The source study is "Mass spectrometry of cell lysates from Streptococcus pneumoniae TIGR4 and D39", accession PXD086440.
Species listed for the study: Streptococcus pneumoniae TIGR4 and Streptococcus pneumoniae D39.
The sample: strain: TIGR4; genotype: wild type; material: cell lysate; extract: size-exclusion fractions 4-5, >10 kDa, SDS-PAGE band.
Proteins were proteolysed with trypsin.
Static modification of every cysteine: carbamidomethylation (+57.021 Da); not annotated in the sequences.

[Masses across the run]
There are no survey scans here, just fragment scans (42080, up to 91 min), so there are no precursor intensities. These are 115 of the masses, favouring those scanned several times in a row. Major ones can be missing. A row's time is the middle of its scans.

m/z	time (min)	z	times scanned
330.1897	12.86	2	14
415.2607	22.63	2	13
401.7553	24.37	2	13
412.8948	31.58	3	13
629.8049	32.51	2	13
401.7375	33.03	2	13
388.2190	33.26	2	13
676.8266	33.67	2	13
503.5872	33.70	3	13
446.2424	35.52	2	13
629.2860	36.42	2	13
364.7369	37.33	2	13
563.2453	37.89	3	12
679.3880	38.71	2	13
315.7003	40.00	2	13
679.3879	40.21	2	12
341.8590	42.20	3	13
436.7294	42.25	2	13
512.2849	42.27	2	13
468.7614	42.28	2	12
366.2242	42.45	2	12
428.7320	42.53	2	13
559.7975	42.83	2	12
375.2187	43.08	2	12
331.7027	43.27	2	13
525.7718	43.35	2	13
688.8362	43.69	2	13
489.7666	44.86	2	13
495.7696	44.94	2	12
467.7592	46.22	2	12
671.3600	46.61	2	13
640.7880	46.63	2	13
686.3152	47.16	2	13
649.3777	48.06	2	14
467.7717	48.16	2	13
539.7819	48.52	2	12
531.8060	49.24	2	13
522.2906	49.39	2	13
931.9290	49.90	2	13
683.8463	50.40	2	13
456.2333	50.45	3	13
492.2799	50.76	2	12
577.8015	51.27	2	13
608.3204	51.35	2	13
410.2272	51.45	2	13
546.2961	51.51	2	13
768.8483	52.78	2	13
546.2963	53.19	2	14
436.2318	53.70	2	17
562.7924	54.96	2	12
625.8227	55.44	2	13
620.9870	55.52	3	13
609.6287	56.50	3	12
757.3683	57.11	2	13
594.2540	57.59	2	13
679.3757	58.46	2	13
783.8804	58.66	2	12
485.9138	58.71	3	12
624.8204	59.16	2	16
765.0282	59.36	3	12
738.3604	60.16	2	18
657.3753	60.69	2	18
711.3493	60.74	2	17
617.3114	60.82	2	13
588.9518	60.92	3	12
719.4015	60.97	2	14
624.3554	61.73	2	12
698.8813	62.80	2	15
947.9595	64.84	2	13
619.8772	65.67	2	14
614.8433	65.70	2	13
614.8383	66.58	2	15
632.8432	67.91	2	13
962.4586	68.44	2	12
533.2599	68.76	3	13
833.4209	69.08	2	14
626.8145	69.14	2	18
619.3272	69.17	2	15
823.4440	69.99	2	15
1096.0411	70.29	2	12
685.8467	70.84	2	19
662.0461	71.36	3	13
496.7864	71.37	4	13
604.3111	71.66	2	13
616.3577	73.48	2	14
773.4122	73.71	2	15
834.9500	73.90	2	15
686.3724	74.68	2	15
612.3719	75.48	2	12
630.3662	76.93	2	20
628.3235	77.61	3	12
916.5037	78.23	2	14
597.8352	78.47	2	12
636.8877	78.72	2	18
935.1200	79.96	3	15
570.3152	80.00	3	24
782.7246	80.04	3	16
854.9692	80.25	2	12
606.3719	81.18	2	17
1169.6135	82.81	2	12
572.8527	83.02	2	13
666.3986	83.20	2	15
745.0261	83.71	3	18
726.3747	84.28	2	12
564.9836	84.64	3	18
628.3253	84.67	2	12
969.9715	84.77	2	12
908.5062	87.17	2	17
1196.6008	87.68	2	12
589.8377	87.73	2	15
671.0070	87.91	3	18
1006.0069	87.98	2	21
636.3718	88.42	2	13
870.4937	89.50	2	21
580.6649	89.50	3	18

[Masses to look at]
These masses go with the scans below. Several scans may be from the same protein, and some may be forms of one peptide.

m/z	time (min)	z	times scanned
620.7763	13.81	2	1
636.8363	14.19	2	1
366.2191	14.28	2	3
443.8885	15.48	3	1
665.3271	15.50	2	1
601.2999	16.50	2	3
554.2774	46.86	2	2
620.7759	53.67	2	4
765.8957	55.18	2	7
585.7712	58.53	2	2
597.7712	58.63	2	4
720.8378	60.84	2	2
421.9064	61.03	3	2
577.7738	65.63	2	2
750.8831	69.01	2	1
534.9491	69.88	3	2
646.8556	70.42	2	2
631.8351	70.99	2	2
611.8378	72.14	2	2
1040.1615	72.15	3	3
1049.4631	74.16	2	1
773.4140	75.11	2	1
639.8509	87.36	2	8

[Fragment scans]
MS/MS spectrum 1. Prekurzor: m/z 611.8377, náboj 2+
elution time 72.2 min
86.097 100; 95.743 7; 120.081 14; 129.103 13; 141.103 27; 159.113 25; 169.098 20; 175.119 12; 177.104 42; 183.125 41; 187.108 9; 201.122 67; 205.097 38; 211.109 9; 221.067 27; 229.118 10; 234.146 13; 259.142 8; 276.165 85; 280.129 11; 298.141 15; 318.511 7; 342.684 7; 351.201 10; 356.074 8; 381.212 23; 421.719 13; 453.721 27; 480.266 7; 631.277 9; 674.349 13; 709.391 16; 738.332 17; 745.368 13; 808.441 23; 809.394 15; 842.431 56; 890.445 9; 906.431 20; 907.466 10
Annotated peaks:
ion	m/z
imm L/I	86.097
imm F	120.081
y1-H2O	129.103
a2	201.122
b2-H2O	211.109
b2	229.118
y2	234.146
b3-H2O	298.141
y3	381.212
y6	709.391
y7	808.441
Candidate sequences:
1) EVSVVNTLFSK: 0.99
From: Catabolite control protein A (ccpA, A0A0H2ZQ65)

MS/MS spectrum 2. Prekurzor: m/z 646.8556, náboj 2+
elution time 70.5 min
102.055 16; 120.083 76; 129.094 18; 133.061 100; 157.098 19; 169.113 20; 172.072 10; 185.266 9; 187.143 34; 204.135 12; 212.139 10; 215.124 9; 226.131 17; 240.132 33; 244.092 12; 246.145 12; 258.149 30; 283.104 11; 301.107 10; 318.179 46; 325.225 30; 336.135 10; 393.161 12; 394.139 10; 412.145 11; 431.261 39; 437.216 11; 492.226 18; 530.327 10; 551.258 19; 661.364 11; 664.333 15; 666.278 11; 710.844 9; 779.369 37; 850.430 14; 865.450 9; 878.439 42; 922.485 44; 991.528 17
Annotated peaks:
ion	m/z
imm F	120.083
b2	157.098
y2	204.135
b3-H2O	240.132
b3	258.149
y3	318.179
internal GGFM	393.161
y4	431.261
y5	530.327
y6	661.364
y8	865.450
y9	922.485
Candidate sequences:
1) VGTIGGFMVINGK: 0.99
From: Translation initiation factor IF-2 (infB, Q97S57)

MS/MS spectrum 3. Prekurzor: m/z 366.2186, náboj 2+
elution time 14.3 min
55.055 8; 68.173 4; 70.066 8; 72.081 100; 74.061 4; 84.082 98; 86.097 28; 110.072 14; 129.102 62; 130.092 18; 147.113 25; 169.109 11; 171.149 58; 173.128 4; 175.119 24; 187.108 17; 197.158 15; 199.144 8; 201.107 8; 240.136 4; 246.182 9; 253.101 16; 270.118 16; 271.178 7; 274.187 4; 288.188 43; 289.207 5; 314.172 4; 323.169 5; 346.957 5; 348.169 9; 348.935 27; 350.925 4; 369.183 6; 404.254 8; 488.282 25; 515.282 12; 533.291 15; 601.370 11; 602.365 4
Annotated peaks:
ion	m/z
imm V	72.081
imm T	74.061
imm K-NH3	84.082
y1-H2O	129.102
y1	147.113
a2	171.149
b2	199.144
y2	246.182
b3	314.172
y5-H2O	515.282
y5	533.291
Candidate sequences:
1) VVDTAVK: 0.90
From: phosphoribosylamine--glycine ligase (AZK02_12020, A0A8B5XLR9)

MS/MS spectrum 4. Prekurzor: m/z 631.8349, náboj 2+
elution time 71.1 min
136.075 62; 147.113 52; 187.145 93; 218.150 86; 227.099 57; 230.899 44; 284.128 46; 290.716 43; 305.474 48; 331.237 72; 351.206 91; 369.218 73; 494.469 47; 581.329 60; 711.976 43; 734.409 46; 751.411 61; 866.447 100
Annotated peaks:
ion	m/z
imm Y	136.075
y1	147.113
y2	218.150
b3	284.128
y3	331.237
y5	581.329
y7-NH3	734.409
y8	866.447
Candidate sequences:
1) [Gln->pyro-Glu]-QATIDAVSYLAK: 0.99
From: Catabolite control protein A (ccpA, A0A0H2ZQ65)

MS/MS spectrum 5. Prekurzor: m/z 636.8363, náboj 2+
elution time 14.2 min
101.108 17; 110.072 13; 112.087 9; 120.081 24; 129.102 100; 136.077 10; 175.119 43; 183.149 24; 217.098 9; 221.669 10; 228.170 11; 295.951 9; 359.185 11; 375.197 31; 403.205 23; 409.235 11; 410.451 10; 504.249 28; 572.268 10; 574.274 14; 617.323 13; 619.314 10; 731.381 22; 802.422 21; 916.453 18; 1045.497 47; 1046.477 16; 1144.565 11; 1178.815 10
Annotated peaks:
ion	m/z
a1	101.108
imm R-NH3	112.087
y1	175.119
b2	228.170
y4	403.205
y5	504.249
y7	731.381
y8	802.422
y9	916.453
y10	1045.497
y11	1144.565
Candidate sequences:
1) KVENANLTGGNR: 0.99
From: Efflux ABC transporter, permease protein (SPD_0688, A0A0H2ZQW6)

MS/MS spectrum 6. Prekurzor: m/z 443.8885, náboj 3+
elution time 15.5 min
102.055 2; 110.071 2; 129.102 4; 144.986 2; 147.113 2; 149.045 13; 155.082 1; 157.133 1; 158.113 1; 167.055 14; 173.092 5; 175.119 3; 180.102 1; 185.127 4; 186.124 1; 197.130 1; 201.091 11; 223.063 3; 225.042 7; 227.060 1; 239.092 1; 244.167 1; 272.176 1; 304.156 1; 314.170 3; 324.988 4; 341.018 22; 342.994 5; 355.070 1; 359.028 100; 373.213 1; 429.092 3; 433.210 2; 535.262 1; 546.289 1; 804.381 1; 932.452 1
Annotated peaks:
ion	m/z
imm E	102.055
imm H	110.071
y1	175.119
b2-CH4SO	197.130
y2	304.156
y3	433.210
y8^2+	535.262
y4	546.289
y6	804.381
y7	932.452
Candidate sequences:
1) IM[Oxidation]HKEELEER: 0.90
From: Catabolite control protein A (ccpA, A0A0H2ZQ65)

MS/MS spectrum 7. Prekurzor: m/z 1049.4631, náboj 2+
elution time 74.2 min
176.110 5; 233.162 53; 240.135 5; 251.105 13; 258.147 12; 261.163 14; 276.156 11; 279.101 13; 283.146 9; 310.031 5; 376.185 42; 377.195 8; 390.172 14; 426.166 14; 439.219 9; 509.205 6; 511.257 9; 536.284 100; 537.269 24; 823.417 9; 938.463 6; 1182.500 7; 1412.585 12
Annotated peaks:
ion	m/z
a2	233.162
y2-H2O	258.147
b2	261.163
y2	276.156
b3	376.185
internal DYF	426.166
y3	439.219
y7	823.417
y8	938.463
y10	1182.500
y12	1412.585
Candidate sequences:
1) FIDYFTEDEDSSLPYEK: 0.99
From: Cell division protein SepF (sepF, Q04JA5)

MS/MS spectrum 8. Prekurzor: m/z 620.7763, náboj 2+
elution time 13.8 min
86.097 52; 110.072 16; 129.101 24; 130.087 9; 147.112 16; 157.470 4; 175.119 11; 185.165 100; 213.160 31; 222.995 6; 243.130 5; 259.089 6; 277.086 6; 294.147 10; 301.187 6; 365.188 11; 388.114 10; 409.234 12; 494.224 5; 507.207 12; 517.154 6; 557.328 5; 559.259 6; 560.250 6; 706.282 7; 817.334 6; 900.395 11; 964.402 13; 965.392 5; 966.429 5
Annotated peaks:
ion	m/z
imm L/I	86.097
y1-H2O	129.101
y1-NH3	130.087
y1	147.112
a2	185.165
b2	213.160
internal IE	243.130
internal EE	259.089
internal EM[Oxidation]	277.086
y2	294.147
y3-CH4SO	301.187
y3	365.188
y4	494.224
Candidate sequences:
1) VIEEM[Oxidation]EEAM[Oxidation]K: 0.99
From: Translation initiation factor IF-2 (infB, Q97S57)

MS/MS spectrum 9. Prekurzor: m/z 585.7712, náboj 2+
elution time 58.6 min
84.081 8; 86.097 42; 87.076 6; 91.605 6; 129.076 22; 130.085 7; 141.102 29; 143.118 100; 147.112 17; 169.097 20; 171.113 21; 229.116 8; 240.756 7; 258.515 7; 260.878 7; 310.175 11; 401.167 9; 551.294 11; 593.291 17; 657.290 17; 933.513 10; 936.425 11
Annotated peaks:
ion	m/z
imm K-NH3	84.081
imm L/I	86.097
y1-NH3	130.085
a2	143.118
y1	147.112
b2	171.113
internal ID	229.116
y2	310.175
b4	401.167
y5-CH4SO	593.291
y5	657.290
y8-CH4SO	936.425
Candidate sequences:
1) GIDDIAEM[Oxidation]YK: 0.99
From: Catabolite control protein A (ccpA, A0A0H2ZQ65)

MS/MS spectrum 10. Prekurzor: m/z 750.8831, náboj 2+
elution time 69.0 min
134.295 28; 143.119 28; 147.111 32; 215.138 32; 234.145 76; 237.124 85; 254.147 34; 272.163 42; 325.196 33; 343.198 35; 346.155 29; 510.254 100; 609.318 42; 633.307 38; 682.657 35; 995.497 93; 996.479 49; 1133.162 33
Annotated peaks:
ion	m/z
y1	147.111
internal IT	215.138
y2	234.145
b4	343.198
y3-NH3	346.155
y4	510.254
y5	609.318
y9	995.497
Candidate sequences:
1) AGITYSEGLVFESK: 0.90
From: Catabolite control protein A (ccpA, A0A0H2ZQ65)

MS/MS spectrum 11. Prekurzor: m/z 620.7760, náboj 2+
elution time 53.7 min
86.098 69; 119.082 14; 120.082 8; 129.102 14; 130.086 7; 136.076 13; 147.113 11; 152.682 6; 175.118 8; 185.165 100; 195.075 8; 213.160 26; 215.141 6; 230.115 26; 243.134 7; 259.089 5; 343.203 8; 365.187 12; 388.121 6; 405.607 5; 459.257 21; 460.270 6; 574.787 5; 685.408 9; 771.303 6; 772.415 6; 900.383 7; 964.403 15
Same precursor as scan 8, but 40 min later. Shared peaks include scan 8's b2, y1 and y3.
Annotated peaks:
ion	m/z
imm L/I	86.098
y1-H2O	129.102
y1-NH3	130.086
y1	147.113
a2	185.165
b2	213.160
internal IE-CO	215.141
internal IE	243.134
y3	365.187
Candidate sequences:
1) VIEEM[Oxidation]EEAM[Oxidation]K: 0.90
From: Translation initiation factor IF-2 (infB, Q97S57)

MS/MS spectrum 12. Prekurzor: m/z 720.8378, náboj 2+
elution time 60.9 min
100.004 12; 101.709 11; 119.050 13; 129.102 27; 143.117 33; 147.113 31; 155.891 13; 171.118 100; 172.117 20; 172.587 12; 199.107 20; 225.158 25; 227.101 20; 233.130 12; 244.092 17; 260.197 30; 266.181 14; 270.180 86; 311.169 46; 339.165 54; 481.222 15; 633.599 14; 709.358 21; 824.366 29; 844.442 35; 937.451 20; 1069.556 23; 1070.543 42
Annotated peaks:
ion	m/z
y1-H2O	129.102
y1	147.113
b3	244.092
y2	260.197
b4-H2O	339.165
y6	709.358
y7	824.366
y8	937.451
Candidate sequences:
1) EGGLM[Oxidation]IDGYNDIK: 0.99
From: Translation initiation factor IF-2 (infB, Q97S57)

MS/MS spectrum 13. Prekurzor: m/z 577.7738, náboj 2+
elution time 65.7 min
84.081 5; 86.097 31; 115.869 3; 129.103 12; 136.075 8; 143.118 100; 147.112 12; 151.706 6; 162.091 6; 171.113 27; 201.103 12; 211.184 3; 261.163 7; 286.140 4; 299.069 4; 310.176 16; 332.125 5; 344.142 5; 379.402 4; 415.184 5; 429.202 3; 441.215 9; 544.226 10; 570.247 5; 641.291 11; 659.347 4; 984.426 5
Compared with scan 9, the neutral mass is about 15.99 Da lighter. Shared peaks include that scan's b2, y1 and y2. Moved by the same mass: that scan's y5 to 641.291.
Annotated peaks:
ion	m/z
imm K-NH3	84.081
imm L/I	86.097
y1-H2O	129.103
imm Y	136.075
a2	143.118
y1	147.112
b2	171.113
b3	286.140
y2	310.176
internal AEM	332.125
internal IDD	344.142
internal DDIA	415.184
y3	441.215
y5	641.291
y8	984.426
Candidate sequences:
1) GIDDIAEMYK: 0.99
From: Catabolite control protein A (ccpA, A0A0H2ZQ65)

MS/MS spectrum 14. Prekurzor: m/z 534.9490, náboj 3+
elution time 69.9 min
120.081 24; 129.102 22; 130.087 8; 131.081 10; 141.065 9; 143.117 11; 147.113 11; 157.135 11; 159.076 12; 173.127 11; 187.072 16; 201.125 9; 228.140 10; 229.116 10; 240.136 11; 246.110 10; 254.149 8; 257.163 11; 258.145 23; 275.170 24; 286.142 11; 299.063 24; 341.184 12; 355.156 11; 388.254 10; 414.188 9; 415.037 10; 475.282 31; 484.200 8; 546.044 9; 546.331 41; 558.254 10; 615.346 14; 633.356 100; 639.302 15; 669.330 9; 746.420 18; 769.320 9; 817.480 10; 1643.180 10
Annotated peaks:
ion	m/z
y1-H2O	129.102
y1-NH3	130.087
y1	147.113
a2	159.076
internal LS-CO	173.127
b2	187.072
internal LS	201.125
internal SAS	246.110
y2-H2O	257.163
a3	258.145
y2	275.170
b3	286.142
y3	388.254
y4	475.282
y5	546.331
b6	558.254
y6-H2O	615.346
y6	633.356
b7-H2O	639.302
y8	817.480
Candidate sequences:
1) ADVQGSVEALSASLQK: 0.99
From: Translation initiation factor IF-2 (infB, Q97S57)

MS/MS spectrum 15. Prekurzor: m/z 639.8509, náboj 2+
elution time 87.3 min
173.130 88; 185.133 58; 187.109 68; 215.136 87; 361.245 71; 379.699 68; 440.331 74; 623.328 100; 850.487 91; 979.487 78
Annotated peaks:
ion	m/z
b2	187.109
y3	361.245
y5	623.328
Candidate sequences:
1) VSLENLFDTLK: 0.90
From: Translation initiation factor IF-2 (infB, Q97S57)

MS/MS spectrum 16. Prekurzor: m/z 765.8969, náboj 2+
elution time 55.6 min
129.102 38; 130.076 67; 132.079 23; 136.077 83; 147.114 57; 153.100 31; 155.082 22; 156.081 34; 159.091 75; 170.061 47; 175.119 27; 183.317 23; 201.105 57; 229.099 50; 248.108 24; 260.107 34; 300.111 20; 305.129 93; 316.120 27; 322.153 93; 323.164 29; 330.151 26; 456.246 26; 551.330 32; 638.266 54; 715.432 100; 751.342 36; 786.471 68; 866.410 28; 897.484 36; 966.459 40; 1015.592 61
Annotated peaks: no ion series assigned
Candidate sequences: unassigned

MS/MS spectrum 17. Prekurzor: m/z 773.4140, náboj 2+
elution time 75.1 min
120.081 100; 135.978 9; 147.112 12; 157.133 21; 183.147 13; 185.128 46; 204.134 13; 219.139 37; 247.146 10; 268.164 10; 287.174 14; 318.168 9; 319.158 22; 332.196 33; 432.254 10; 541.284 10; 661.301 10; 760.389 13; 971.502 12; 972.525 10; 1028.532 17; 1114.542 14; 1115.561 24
Annotated peaks:
ion	m/z
imm F	120.081
y1	147.112
a2	157.133
b2	185.128
y2	204.134
internal GPL	268.164
y3	319.158
b3	332.196
y9	971.502
y10	1028.532
y11	1115.561
Candidate sequences:
1) IAFVSGPLVDDIN[Deamidated]GK: 0.90
From: Catabolite control protein A (ccpA, A0A0H2ZQ65)

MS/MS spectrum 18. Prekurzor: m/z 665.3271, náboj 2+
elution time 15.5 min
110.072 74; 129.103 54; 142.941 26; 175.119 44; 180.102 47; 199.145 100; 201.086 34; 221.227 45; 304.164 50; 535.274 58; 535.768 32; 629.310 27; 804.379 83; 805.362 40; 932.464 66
Same neutral mass as scan 6, in a different charge state and at about the same time. Recurring here: scan 6's y1, y2, y6, y7 and y8^2+.
Annotated peaks:
ion	m/z
imm H	110.072
y1	175.119
y2	304.164
y8^2+	535.274
y6	804.379
y7	932.464
Candidate sequences:
1) IM[Oxidation]HKEELEER: 0.99
From: Catabolite control protein A (ccpA, A0A0H2ZQ65)

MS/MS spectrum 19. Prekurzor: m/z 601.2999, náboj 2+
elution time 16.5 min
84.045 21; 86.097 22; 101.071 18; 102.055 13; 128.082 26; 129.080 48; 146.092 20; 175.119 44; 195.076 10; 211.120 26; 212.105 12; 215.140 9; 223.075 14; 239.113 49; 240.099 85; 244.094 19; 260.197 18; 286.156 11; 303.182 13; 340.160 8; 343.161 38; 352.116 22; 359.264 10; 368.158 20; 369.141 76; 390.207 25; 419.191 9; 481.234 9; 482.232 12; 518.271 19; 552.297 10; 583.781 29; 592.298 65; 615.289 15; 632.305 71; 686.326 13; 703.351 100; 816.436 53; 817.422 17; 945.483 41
Annotated peaks:
ion	m/z
imm E-H2O	84.045
imm L/I	86.097
a1	101.071
imm E	102.055
y1	175.119
b2-H2O	239.113
b2-NH3	240.099
y2-NH3	286.156
y2	303.182
b3-H2O	368.158
b3-NH3	369.141
y3	390.207
b4-H2O	481.234
b4-NH3	482.232
y4	518.271
precursor-H2O^2+	592.298
y5-NH3	615.289
y5	632.305
y6-NH3	686.326
y6	703.351
y7	816.436
y8	945.483
Candidate sequences:
1) QQELANQSQR: 0.99
From: Cell division protein SepF (sepF, Q04JA5)

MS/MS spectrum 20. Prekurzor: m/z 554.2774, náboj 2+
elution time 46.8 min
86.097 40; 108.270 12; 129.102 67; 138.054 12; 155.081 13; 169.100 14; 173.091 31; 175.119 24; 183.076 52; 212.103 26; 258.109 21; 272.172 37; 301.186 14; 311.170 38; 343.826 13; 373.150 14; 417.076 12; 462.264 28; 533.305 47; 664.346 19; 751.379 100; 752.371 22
Annotated peaks:
ion	m/z
a2	173.091
y1	175.119
b2-H2O	183.076
b3	258.109
y4	462.264
y5	533.305
y6	664.346
y7	751.379
Candidate sequences:
1) EAGVSMATVSR: 0.99
From: Catabolite control protein A (ccpA, A0A0H2ZQ65)

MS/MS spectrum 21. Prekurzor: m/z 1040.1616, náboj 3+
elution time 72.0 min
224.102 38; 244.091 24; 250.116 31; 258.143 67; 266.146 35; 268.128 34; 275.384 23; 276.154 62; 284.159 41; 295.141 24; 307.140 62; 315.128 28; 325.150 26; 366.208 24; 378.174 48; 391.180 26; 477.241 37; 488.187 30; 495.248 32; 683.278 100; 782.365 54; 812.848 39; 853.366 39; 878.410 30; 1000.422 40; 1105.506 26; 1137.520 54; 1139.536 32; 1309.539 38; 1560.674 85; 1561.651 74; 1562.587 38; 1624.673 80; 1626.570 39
Annotated peaks:
ion	m/z
internal AGD	244.091
y2-H2O	258.143
internal PVS-H2O	266.146
y2	276.154
internal PVS	284.159
internal NEA	315.128
y3	391.180
b6-H2O	495.248
y5	683.278
y6	782.365
y14^2+	812.848
y20^2+	1105.506
y9	1137.520
y14	1624.673
Candidate sequences:
1) VAGPSTPVSITGLNEAPM[Oxidation]AGDHFAVYEDEK: 0.60
2) another sequence or form: 0.40
From: Translation initiation factor IF-2 (infB, Q97S57), if the peptide is right

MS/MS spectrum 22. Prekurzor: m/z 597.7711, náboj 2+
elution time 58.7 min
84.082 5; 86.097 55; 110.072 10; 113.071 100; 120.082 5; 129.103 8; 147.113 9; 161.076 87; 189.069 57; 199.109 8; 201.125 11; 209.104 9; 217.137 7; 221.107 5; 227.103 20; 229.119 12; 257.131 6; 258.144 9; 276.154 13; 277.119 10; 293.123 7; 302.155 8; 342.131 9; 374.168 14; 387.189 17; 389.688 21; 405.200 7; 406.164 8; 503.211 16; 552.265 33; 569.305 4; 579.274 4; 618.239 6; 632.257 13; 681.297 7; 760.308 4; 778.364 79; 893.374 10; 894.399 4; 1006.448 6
Annotated peaks:
ion	m/z
imm K-NH3	84.082
imm L/I	86.097
imm F	120.082
y1-H2O	129.103
y1	147.113
a2	161.076
b2	189.069
internal PE-CO	199.109
internal LD-CO	201.125
internal PE	227.103
internal LD	229.119
y2-H2O	258.144
y2	276.154
internal EF	277.119
b3	302.155
internal DPE	342.131
y3-H2O	387.189
y6^2+	389.688
y3	405.200
internal EFE	406.164
internal PEFE	503.211
y4	552.265
internal PEFEE	632.257
y5	681.297
y6	778.364
y7	893.374
Candidate sequences:
1) GMLDPEFEEK: 0.99
From: Translation initiation factor IF-2 (infB, Q97S57)

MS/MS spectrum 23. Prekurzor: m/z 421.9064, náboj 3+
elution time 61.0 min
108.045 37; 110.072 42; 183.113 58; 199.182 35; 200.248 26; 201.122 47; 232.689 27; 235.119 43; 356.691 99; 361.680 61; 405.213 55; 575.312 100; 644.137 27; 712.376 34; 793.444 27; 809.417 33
Annotated peaks:
ion	m/z
imm H	110.072
a2	201.122
internal PH	235.119
y6^2+	356.691
y3	405.213
y5	575.312
y6	712.376
y7	809.417
Candidate sequences:
1) EVLLPHGLTER: 0.90
From: Catabolite control protein A (ccpA, A0A0H2ZQ65)

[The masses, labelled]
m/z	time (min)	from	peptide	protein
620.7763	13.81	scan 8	VIEEM[Oxidation]EEAM[Oxidation]K	infB
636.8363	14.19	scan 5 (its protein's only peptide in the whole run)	KVENANLTGGNR	Efflux ABC transporter, permease protein (A0A0H2ZQW6) (rests on one peptide)
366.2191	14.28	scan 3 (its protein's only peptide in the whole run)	VVDTAVK	phosphoribosylamine--glycine ligase (A0A8B5XLR9) (rests on one peptide)
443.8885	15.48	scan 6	IM[Oxidation]HKEELEER	ccpA
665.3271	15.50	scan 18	IM[Oxidation]HKEELEER	ccpA
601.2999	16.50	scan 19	QQELANQSQR	sepF
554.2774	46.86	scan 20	EAGVSMATVSR	ccpA
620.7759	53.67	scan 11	VIEEM[Oxidation]EEAM[Oxidation]K	infB
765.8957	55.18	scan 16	unknown	-
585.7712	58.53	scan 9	GIDDIAEM[Oxidation]YK	ccpA
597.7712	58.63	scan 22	GMLDPEFEEK	infB
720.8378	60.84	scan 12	EGGLM[Oxidation]IDGYNDIK	infB
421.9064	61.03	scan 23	EVLLPHGLTER	ccpA
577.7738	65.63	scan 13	GIDDIAEMYK	ccpA
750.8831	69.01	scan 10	AGITYSEGLVFESK	ccpA
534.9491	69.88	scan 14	ADVQGSVEALSASLQK	infB
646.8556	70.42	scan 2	VGTIGGFMVINGK	infB
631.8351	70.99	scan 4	[Gln->pyro-Glu]-QATIDAVSYLAK	ccpA
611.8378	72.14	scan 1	EVSVVNTLFSK	ccpA
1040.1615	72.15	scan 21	VAGPSTPVSITGLNEAPM[Oxidation]AGDHFAVYEDEK (uncertain)	infB, if the peptide is right
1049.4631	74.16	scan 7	FIDYFTEDEDSSLPYEK	sepF
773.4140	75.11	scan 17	IAFVSGPLVDDIN[Deamidated]GK	ccpA
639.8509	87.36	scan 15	VSLENLFDTLK	infB

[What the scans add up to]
- Scans 1, 4, 6, 9, 10, 13, 17, 18, 20 and 23: 8 peptides of Catabolite control protein A (ccpA, A0A0H2ZQ65). These scans cover residues 15-25, 85-94, 109-119, 167-178, 183-197, 210-223 and 309-329 of its 336 residues.
- Scans 2, 8, 11, 12, 14, 15 and 22: 6 peptides of Translation initiation factor IF-2 (infB, Q97S57). These scans cover residues 743-753, 766-781, 845-864, 880-892 and 931-943 of its 958 residues. Scan 21 may belong here too.
- Scans 7 and 19: 2 peptides of Cell division protein SepF (sepF, Q04JA5). These scans cover residues 10-26 and 66-75 of its 179 residues.